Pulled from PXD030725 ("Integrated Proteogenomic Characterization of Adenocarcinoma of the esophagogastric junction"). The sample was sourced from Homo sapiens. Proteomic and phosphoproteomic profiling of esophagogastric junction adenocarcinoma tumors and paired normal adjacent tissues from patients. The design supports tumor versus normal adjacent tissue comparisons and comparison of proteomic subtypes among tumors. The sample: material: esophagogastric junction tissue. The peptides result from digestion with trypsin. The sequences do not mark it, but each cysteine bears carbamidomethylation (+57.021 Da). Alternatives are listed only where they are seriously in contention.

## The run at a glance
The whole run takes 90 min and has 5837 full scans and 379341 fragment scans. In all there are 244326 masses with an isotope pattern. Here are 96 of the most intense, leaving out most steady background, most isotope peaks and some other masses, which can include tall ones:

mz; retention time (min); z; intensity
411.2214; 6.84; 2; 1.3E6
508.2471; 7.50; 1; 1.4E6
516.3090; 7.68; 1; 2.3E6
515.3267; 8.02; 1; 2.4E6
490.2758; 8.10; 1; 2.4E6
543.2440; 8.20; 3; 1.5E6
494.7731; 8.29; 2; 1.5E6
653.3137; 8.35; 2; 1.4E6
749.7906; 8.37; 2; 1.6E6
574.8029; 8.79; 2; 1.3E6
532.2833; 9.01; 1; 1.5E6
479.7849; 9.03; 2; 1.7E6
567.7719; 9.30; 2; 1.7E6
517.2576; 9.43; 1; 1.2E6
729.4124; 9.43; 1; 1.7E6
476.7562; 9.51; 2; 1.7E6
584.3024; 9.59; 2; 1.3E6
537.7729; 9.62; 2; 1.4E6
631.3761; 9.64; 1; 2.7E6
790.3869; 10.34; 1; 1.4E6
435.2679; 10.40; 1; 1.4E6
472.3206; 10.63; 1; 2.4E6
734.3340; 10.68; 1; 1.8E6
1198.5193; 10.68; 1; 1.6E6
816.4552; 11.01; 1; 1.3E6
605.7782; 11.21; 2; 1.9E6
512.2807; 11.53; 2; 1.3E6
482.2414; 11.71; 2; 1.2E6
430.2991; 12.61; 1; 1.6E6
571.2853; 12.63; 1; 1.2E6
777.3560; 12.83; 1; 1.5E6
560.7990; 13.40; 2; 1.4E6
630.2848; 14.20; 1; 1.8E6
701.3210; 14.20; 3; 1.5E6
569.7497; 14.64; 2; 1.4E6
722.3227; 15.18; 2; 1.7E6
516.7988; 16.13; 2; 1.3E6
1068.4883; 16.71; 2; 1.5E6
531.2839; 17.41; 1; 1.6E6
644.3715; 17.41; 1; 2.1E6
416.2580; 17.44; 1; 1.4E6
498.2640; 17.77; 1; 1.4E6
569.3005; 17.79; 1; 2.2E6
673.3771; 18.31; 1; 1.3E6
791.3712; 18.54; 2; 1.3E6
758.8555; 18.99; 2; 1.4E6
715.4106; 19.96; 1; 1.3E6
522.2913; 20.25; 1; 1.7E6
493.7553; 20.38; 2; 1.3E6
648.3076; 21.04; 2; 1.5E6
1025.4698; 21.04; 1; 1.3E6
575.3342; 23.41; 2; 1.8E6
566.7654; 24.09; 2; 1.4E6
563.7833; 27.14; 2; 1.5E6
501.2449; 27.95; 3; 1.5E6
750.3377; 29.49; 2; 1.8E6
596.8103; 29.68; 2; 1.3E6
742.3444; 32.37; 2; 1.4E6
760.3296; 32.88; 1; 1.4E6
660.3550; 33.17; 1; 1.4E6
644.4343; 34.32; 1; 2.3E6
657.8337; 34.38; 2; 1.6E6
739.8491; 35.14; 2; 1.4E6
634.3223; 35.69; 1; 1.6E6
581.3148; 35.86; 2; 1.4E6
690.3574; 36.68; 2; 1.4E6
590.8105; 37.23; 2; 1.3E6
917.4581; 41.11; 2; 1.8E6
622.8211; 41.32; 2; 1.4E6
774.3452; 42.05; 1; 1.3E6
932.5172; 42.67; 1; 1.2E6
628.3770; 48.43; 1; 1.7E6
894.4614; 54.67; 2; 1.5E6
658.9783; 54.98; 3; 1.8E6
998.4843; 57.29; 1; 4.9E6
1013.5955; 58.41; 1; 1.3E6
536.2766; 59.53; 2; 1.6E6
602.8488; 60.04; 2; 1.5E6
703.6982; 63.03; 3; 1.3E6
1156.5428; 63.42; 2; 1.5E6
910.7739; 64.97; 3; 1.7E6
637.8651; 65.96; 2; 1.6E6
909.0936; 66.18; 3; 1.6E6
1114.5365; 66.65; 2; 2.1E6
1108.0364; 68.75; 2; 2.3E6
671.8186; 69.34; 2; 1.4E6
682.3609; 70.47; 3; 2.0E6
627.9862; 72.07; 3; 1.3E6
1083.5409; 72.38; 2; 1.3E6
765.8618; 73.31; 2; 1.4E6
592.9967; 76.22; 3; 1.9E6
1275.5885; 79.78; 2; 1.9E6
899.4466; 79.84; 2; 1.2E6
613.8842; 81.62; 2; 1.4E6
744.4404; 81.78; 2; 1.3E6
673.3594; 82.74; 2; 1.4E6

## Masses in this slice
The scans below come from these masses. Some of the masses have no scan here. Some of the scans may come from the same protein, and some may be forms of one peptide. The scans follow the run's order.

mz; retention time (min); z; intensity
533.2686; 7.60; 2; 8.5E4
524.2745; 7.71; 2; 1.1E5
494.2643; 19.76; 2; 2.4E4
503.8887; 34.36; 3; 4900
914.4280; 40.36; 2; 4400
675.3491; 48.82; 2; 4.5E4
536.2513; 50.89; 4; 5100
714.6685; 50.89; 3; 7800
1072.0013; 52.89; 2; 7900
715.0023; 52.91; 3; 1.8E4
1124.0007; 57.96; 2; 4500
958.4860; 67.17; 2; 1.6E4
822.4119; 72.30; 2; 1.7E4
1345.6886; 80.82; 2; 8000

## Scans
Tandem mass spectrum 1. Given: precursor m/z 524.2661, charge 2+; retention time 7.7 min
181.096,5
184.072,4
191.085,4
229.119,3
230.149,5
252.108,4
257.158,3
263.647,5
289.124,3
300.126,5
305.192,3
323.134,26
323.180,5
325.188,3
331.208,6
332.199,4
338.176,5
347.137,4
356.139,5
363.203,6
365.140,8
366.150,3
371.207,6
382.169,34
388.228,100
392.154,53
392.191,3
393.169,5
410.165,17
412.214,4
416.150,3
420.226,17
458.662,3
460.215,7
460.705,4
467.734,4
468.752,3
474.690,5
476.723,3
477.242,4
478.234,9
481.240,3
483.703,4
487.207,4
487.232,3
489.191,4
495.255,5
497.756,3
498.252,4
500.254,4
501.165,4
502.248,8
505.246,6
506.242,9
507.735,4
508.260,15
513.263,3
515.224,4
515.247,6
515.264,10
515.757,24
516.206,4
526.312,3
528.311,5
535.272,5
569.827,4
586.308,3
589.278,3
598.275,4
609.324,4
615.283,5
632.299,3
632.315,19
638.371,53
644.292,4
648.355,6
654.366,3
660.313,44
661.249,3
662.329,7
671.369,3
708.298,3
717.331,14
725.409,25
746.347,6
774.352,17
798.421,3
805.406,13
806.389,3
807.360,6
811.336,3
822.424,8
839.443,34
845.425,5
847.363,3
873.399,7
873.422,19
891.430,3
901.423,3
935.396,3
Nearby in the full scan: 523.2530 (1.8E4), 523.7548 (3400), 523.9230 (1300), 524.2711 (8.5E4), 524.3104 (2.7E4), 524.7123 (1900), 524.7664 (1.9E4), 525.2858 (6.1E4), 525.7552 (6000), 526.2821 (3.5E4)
Hits:
  [-18.0106]-EPNSLHGGVR (90%)
Assignments: 331.208 y3 | 388.228 y4 | 638.371 y6 | 725.409 y7 | 363.203 y7++ | 839.443 y8 | 420.226 y8++ | 468.752 y9++ | 323.134 b3 | 410.165 b4 | 660.313 b6 | 717.331 b7 | 774.352 b8 | 873.422 b9 | 257.158 y2-NH3 | 371.207 y4-NH3 | 508.260 y5-NH3 | 822.424 y8-NH3 | 392.154 b4-H2O | 505.246 b5-H2O | 181.096 a2 | 382.169 a4 | 632.315 a6 | 845.425 a9 | 515.264 precursor-H2O++ | 515.757 precursor-NH3++ | 252.108 int. HGG

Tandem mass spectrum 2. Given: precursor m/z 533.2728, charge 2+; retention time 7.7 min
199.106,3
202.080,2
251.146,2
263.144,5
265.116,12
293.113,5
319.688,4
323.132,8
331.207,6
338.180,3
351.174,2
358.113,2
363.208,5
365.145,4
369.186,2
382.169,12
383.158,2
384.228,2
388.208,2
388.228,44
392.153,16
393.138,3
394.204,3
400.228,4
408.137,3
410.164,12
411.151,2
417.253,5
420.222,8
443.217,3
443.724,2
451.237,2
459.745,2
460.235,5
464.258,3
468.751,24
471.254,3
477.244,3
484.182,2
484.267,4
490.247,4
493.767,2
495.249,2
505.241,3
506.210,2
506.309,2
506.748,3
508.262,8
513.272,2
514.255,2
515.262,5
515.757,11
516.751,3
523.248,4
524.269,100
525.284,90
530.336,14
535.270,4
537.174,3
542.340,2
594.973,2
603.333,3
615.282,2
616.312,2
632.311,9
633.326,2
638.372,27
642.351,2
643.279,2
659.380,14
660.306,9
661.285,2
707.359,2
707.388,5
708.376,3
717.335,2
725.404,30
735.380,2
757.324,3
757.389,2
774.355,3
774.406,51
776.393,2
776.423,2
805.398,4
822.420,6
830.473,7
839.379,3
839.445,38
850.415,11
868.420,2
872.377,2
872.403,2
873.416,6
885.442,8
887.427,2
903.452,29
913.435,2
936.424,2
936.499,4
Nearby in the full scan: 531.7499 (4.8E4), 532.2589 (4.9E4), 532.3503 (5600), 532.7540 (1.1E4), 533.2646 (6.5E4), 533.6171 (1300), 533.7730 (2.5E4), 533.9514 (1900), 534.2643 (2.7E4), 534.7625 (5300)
Relative to scan 1, this peptide measures about 18.01 Da heavier. The peaks in common include that scan's y3, y4, y6, y7, y7++, y8, y8++ and y9++.
Hits:
  EPNSLHGGVR (99%)
Assignments: 331.207 y3 | 388.228 y4 | 525.284 y5 | 263.144 y5++ | 638.372 y6 | 319.688 y6++ | 725.404 y7 | 363.208 y7++ | 839.445 y8 | 420.222 y8++ | 936.499 y9 | 468.751 y9++ | 508.262 y5-NH3 | 707.388 y7-H2O | 708.376 y7-NH3 | 822.420 y8-NH3 | 459.745 y9-H2O++ | 460.235 y9-NH3++ | 323.132 b3-H2O | 410.164 b4-H2O | 411.151 b4-NH3 | 523.248 b5-H2O | 660.306 b6-H2O | 661.285 b6-NH3 | 717.335 b7-H2O | 774.355 b8-H2O | 873.416 b9-H2O | 199.106 a2 | 524.269 precursor-H2O++ | 202.080 int. NS | 251.146 int. LH | 338.180 int. SLH | 351.174 int. HGGV
Probably co-isolated: YEDEINKR (2+, m/z 533.76): 293.113 b2 | 408.137 b3 | 417.253 y3 | 530.336 y4 | 659.380 y5 | 774.406 y6 | 903.452 y7

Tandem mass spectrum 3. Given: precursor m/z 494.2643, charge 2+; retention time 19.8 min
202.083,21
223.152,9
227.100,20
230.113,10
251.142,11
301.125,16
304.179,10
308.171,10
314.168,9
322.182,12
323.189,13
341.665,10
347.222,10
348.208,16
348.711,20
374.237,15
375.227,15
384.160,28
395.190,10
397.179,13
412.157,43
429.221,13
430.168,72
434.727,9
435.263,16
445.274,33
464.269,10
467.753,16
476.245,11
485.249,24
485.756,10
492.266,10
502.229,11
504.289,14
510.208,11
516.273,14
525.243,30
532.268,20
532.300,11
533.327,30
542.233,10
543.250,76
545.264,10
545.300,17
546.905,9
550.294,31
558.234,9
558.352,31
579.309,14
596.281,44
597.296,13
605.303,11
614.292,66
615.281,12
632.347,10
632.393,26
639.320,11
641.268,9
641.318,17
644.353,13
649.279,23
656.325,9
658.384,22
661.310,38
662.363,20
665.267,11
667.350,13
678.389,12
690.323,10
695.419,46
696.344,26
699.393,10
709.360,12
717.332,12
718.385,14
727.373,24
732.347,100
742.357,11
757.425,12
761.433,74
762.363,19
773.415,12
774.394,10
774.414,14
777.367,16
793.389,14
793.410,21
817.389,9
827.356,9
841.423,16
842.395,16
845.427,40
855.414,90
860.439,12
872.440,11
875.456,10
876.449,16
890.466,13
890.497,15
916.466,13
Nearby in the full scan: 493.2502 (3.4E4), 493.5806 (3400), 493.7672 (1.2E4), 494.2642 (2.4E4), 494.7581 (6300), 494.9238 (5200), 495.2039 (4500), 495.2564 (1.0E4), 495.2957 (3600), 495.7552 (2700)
Hits:
  EYHLAINK (99%)
Assignments: 374.237 y3 | 445.274 y4 | 558.352 y5 | 695.419 y6 | 348.208 y6++ | 430.168 b3 | 543.250 b4 | 614.292 b5 | 727.373 b6 | 841.423 b7 | 678.389 y6-NH3 | 412.157 b3-H2O | 525.243 b4-H2O | 596.281 b5-H2O | 709.360 b6-H2O | 485.249 precursor-H2O++ | 485.756 precursor-NH3++ | 322.182 int. HLA

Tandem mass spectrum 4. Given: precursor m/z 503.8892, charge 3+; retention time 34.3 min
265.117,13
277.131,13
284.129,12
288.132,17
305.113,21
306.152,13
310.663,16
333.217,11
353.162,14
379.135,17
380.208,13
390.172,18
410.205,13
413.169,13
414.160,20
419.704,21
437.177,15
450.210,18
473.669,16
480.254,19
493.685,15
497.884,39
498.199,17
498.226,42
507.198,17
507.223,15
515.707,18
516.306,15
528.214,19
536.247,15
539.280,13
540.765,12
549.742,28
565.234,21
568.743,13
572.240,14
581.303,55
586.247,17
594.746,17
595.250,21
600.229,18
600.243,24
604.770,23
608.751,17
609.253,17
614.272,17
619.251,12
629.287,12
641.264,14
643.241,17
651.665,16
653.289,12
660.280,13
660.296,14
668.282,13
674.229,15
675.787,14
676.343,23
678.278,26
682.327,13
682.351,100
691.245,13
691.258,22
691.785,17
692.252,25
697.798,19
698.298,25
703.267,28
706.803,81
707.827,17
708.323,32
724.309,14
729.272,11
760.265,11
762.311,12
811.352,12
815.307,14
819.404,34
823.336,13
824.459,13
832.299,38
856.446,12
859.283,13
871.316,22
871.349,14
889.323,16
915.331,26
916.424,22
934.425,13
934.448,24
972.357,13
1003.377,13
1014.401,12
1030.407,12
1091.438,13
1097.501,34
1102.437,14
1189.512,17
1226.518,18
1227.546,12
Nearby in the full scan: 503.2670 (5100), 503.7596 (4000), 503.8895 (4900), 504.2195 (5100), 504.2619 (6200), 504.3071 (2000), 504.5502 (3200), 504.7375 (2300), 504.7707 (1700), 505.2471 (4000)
Hits:
  PGEEYDHTTWFK (99%)
Assignments: 480.254 y3 | 581.303 y4 | 682.351 y5 | 819.404 y6 | 410.205 y6++ | 934.448 y7 | 1097.501 y8 | 706.803 y11++ | 284.129 b3 | 413.169 b4 | 691.258 b6 | 1030.407 b9 | 515.707 b9++ | 608.751 b10++ | 916.424 y7-H2O | 604.770 y9-H2O++ | 697.798 y11-H2O++ | 698.298 y11-NH3++ | 497.884 precursor-H2O+++ | 498.226 precursor-NH3+++ | 536.247 int. TTWF | 609.253 b10++ isotope

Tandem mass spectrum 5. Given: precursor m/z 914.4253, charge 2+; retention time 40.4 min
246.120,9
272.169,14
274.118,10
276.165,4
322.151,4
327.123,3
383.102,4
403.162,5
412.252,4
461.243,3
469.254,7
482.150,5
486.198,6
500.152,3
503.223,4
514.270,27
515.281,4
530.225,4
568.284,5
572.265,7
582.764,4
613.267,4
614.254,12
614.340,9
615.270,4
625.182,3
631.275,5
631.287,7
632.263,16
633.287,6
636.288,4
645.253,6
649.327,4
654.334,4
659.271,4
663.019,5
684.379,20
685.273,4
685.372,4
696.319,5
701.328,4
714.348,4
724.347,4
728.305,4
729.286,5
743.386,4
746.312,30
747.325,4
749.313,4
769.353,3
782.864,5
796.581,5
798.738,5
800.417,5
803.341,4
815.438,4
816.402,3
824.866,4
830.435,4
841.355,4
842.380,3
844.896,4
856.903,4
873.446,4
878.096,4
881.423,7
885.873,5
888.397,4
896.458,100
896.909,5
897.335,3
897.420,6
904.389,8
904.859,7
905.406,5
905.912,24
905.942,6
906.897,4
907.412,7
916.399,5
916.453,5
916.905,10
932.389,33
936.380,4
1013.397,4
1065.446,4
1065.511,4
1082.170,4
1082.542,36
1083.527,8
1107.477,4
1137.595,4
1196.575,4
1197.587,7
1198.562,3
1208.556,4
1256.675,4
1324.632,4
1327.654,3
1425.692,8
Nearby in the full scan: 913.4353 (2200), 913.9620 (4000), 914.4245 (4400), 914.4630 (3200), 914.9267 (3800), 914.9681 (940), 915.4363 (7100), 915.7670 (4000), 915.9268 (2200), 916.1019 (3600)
Hits:
  CLETQNWPDAVNQPR (99%)
Assignments: 272.169 y2 | 514.270 y4 | 684.379 y6 | 896.458 y8 | 1082.542 y9 | 1196.575 y10 | 1324.632 y11 | 1425.692 y12 | 274.118 b2 | 403.162 b3 | 632.263 b5 | 746.312 b6 | 932.389 b7 | 1065.511 y9-NH3 | 769.353 y13-NH3++ | 486.198 b4-H2O | 614.254 b5-H2O | 728.305 b6-H2O | 729.286 b6-NH3 | 904.389 a7 | 905.406 precursor-H2O++ | 905.912 precursor-NH3++

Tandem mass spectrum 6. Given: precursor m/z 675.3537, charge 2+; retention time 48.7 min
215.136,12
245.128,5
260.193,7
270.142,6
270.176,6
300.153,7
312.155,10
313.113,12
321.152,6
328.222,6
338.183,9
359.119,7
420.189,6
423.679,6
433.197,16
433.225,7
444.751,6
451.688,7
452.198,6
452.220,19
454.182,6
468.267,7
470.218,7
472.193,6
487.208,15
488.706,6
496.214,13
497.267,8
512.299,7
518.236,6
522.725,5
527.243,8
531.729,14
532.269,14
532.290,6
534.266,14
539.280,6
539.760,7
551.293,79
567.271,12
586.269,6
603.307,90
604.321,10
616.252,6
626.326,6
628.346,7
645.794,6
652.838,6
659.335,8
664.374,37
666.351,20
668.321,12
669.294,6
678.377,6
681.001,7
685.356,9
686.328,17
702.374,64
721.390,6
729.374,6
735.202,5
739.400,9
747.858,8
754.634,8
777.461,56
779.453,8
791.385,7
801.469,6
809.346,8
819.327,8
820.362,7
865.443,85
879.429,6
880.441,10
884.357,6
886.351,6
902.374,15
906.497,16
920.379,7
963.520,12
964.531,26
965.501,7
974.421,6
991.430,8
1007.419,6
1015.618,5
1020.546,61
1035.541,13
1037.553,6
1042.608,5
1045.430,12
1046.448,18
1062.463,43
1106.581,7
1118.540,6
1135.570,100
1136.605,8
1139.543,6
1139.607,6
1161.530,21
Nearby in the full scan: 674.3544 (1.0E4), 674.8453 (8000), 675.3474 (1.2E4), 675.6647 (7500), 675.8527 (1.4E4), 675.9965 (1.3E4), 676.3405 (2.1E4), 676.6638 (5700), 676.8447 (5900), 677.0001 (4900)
Hits:
  TLDGGELIVNYR (99%)
Assignments: 338.183 y2 | 452.220 y3 | 551.293 y4 | 664.374 y5 | 777.461 y6 | 906.497 y7 | 963.520 y8 | 1020.546 y9 | 1135.570 y10 | 215.136 b2 | 686.328 b7 | 321.152 y2-NH3 | 534.266 y4-NH3 | 444.751 y7-H2O++ | 1118.540 y10-NH3 | 312.155 b3-H2O | 668.321 b7-H2O | 666.351 precursor-H2O++ | 300.153 int. GEL | 359.119 int. DGGE

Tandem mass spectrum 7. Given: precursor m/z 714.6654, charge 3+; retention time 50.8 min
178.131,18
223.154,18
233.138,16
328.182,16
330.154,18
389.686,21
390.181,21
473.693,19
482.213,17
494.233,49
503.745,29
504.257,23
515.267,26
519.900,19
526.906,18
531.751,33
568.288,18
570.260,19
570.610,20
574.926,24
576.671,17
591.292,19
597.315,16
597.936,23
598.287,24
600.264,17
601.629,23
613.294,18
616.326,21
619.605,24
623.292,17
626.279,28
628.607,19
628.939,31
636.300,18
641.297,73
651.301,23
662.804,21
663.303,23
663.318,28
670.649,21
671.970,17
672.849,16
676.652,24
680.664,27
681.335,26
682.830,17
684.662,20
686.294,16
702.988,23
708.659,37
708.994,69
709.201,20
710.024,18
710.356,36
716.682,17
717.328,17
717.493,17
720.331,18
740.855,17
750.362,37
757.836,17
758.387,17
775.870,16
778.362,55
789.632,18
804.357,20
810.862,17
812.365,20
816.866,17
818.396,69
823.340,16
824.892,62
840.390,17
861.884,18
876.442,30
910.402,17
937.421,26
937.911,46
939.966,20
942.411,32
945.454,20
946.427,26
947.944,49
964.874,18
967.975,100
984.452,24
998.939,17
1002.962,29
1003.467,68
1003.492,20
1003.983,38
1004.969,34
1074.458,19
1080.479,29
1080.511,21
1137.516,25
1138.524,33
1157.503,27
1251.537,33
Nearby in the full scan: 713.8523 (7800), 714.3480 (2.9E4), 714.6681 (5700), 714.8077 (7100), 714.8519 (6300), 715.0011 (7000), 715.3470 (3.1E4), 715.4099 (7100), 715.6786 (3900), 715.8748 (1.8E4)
Hits:
  HLQDFHLNGFDHNFCLK (99%)
Assignments: 681.335 y5 | 818.396 y6 | 1080.479 y8 | 1137.516 y9 | 1251.537 y10 | 626.279 y10++ | 682.830 y11++ | 824.892 y13++ | 946.427 y15++ | 1002.962 y16++ | 494.233 b4 | 641.297 b5 | 778.362 b6 | 389.686 b6++ | 531.751 b9++ | 662.804 b11++ | 861.884 b14++ | 937.421 y15-H2O++ | 937.911 y15-NH3++ | 233.138 b2-H2O | 623.292 b5-H2O | 223.154 a2 | 750.362 a6 | 708.659 precursor-H2O+++ | 708.994 precursor-NH3+++ | 663.303 b11++ isotope | 1138.524 y9 isotope

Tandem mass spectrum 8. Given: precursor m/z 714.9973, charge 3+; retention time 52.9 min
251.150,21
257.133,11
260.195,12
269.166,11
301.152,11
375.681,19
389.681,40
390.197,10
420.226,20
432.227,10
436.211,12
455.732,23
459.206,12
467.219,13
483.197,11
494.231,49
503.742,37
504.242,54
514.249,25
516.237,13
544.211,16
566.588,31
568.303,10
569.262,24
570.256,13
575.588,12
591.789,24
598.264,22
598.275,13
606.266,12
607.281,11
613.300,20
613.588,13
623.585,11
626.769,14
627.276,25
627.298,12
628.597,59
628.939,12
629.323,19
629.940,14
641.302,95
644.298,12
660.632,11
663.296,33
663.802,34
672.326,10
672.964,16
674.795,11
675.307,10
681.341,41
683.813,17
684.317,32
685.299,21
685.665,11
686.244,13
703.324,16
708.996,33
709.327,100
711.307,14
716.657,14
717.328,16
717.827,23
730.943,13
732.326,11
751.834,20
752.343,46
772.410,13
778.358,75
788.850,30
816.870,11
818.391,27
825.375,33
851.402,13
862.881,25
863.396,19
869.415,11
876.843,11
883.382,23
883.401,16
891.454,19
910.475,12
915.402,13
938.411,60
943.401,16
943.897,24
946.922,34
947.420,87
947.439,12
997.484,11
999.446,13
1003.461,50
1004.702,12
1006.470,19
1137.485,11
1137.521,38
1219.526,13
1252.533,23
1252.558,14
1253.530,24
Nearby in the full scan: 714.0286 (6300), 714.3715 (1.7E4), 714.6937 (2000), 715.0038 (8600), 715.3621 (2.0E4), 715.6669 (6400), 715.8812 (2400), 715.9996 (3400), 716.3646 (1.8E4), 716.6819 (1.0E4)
Relative to scan 7, the neutral mass is about 1.00 Da heavier. Recurring here: that scan's b4, b5, b6, b6++, y5, y6 and y9. Moved by the same mass, divided by the ion's charge: that scan's b11++ to 663.296, y10 to 1252.533, y10++ to 626.769, y13++ to 825.375, y15++ to 946.922.
Hits:
  HLQDFHLN[+0.9840]GFDHNFCLK (99%)
Assignments: 260.195 y2 | 420.226 y3 | 681.341 y5 | 818.391 y6 | 467.219 y7++ | 1137.521 y9 | 569.262 y9++ | 1252.533 y10 | 626.769 y10++ | 751.834 y12++ | 825.375 y13++ | 946.922 y15++ | 1003.461 y16++ | 251.150 b2 | 494.231 b4 | 641.302 b5 | 778.358 b6 | 389.681 b6++ | 891.454 b7 | 1006.470 b8 | 503.742 b8++ | 663.296 b11++ | 788.850 b13++ | 915.402 y7-H2O | 674.795 y11-NH3++ | 816.870 y13-NH3++ | 938.411 y15-NH3++ | 708.996 precursor-H2O+++ | 709.327 precursor-NH3+++ | 504.242 int. LQDF | 663.802 b11++ isotope | 1253.530 y10 isotope

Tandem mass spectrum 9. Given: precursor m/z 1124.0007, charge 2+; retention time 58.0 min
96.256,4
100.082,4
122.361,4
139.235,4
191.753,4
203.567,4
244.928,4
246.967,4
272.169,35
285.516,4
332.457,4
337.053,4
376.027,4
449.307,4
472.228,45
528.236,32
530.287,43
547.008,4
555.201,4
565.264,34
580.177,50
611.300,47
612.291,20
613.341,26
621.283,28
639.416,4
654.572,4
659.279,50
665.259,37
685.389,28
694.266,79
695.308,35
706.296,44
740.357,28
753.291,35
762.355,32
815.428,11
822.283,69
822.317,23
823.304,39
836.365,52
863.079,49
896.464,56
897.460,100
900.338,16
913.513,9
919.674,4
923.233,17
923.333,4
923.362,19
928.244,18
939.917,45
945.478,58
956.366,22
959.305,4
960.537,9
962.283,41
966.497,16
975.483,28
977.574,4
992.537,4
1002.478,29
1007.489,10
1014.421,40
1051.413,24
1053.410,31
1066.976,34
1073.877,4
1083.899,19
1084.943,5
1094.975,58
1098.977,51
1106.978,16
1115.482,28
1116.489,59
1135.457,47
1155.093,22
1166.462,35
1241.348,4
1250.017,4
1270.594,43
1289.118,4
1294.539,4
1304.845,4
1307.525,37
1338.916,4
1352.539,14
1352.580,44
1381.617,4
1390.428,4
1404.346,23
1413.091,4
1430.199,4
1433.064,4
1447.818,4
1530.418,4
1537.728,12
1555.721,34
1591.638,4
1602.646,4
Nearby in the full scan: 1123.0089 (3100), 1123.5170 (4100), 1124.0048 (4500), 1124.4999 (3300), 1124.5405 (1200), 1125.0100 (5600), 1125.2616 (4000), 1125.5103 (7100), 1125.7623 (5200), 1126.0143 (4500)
Hits: none found

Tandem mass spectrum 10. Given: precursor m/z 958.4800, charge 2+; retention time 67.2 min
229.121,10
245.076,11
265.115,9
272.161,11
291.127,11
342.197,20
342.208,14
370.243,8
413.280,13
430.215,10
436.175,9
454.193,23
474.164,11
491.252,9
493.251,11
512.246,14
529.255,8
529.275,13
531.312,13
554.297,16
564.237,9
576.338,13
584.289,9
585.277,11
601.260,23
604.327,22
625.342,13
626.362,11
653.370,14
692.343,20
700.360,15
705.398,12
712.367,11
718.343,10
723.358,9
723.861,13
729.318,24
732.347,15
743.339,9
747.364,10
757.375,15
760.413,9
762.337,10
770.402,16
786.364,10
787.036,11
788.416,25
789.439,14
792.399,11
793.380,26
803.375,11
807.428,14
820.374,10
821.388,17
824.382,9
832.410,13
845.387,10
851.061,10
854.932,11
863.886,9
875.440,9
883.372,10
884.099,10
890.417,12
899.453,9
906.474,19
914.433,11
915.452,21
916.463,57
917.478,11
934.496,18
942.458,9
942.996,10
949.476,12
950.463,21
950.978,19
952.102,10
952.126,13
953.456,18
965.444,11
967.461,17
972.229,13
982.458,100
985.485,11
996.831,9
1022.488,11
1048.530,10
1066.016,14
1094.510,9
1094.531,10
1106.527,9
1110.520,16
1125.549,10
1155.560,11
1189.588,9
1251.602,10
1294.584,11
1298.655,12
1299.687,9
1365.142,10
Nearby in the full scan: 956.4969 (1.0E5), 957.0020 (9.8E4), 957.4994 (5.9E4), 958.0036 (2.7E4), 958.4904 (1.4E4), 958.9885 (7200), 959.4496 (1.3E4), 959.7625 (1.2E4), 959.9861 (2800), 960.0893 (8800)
Hits:
  VLEVYTTQPGVQFYTGN (99%)
Assignments: 291.127 y3 | 454.193 y4 | 601.260 y5 | 729.318 y6 | 982.458 y9 | 1110.520 y10 | 604.327 b5 | 934.496 b8 | 436.175 y4-H2O | 965.444 y9-NH3 | 788.416 b7-H2O | 1298.655 b12-NH3 | 576.338 a5 | 949.476 precursor-H2O++ | 529.275 int. PGVQF | 692.343 int. PGVQFY

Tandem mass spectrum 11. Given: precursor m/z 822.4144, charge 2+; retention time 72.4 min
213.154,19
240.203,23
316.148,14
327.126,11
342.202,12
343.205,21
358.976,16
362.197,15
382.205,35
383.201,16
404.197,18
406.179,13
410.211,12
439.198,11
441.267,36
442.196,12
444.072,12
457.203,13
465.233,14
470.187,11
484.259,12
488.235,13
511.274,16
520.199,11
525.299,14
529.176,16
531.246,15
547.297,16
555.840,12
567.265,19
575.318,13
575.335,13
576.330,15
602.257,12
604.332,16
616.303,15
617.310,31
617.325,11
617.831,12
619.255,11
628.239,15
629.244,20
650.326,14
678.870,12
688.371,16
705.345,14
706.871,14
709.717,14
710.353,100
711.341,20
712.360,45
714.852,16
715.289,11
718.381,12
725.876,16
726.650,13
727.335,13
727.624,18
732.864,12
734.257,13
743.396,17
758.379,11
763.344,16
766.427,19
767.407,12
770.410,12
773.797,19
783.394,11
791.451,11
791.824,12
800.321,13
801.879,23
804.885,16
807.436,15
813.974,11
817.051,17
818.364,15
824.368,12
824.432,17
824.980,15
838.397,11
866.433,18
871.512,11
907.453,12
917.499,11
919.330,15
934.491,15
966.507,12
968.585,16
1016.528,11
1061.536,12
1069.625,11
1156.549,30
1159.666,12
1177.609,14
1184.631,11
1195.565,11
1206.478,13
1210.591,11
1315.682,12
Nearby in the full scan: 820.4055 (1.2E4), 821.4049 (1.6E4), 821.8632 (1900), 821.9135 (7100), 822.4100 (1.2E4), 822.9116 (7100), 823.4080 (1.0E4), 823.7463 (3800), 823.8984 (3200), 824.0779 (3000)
Against scan 10, this peptide measures about 272.13 Da lighter. Shared peaks include that scan's b5 and b8. Moved by the same mass: that scan's y10 to 838.397 (y7 here).
Hits:
  VLEVYTTQPGVQFY (85%)
Assignments: 457.203 y3 | 710.353 y6 | 838.397 y7 | 342.202 b3 | 441.267 b4 | 604.332 b5 | 934.491 b8 | 1315.682 b12 | 439.198 y3-H2O

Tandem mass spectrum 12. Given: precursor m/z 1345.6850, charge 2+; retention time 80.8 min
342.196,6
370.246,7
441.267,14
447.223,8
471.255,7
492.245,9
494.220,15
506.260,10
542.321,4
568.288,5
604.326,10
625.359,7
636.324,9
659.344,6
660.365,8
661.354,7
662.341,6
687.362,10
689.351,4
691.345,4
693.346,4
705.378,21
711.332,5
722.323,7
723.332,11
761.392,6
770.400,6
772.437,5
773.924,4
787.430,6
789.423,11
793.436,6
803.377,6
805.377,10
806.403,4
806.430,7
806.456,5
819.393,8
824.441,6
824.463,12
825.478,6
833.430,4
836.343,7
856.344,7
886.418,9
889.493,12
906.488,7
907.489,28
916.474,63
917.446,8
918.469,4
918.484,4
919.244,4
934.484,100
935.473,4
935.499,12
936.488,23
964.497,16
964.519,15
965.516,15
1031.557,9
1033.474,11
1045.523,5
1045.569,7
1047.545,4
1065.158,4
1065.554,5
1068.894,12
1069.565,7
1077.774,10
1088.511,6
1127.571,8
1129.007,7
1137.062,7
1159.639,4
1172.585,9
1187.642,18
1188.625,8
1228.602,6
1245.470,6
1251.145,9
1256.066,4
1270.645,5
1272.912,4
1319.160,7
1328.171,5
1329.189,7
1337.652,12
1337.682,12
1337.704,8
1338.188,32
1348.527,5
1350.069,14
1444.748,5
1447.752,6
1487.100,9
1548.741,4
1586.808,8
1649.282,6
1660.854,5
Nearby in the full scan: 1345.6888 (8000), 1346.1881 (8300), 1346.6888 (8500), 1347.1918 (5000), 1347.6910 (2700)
Compared with scan 10, this peptide measures about 774.41 Da heavier. Shared peaks include scan 10's b5 and b8. Shifted by that mass: scan 10's y3 to 1065.554 (y10 here), y4 to 1228.602 (y11 here).
Hits:
  VLEVYTTQPGVQFYTGNFLDGTLK (99%)
Assignments: 793.436 y7 | 907.489 y8 | 964.519 y9 | 1065.554 y10 | 1228.602 y11 | 342.196 b3 | 441.267 b4 | 604.326 b5 | 705.378 b6 | 806.430 b7 | 934.484 b8 | 1031.557 b9 | 1187.642 b11 | 889.493 y8-H2O | 1047.545 y10-H2O | 687.362 b6-H2O | 916.474 b8-H2O | 917.446 b8-NH3 | 1444.748 b13-H2O | 906.488 a8 | 494.220 int. YTTQ | 965.516 y9 isotope

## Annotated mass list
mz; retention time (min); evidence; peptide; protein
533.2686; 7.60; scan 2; EPNSLHGGVR; GALM
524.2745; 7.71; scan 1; [-18.0106]-EPNSLHGGVR; GALM
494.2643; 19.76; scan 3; EYHLAINK; GALM
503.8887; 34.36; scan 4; PGEEYDHTTWFK; GALM
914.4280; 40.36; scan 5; CLETQNWPDAVNQPR; GALM
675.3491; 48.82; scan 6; TLDGGELIVNYR; GALM
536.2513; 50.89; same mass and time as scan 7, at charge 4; HLQDFHLNGFDHNFCLK; GALM
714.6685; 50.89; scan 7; HLQDFHLNGFDHNFCLK; GALM
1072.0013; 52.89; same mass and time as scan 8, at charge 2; HLQDFHLN[+0.9840]GFDHNFCLK; GALM
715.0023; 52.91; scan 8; HLQDFHLN[+0.9840]GFDHNFCLK; GALM
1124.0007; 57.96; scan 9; unlabelled; -
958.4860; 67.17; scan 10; VLEVYTTQPGVQFYTGN; GALM
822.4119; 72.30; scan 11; VLEVYTTQPGVQFY; GALM
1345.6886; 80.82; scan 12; VLEVYTTQPGVQFYTGNFLDGTLK; GALM

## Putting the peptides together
- Scans 1, 2, 3, 4, 5, 6, 7, 8, 10, 11 and 12: 9 peptides of Galactose mutarotase (GALM, Q96C23). These scans cover residues 94-111, 151-162, 233-249, 268-291, 305-319 and 327-338 of its 342 residues.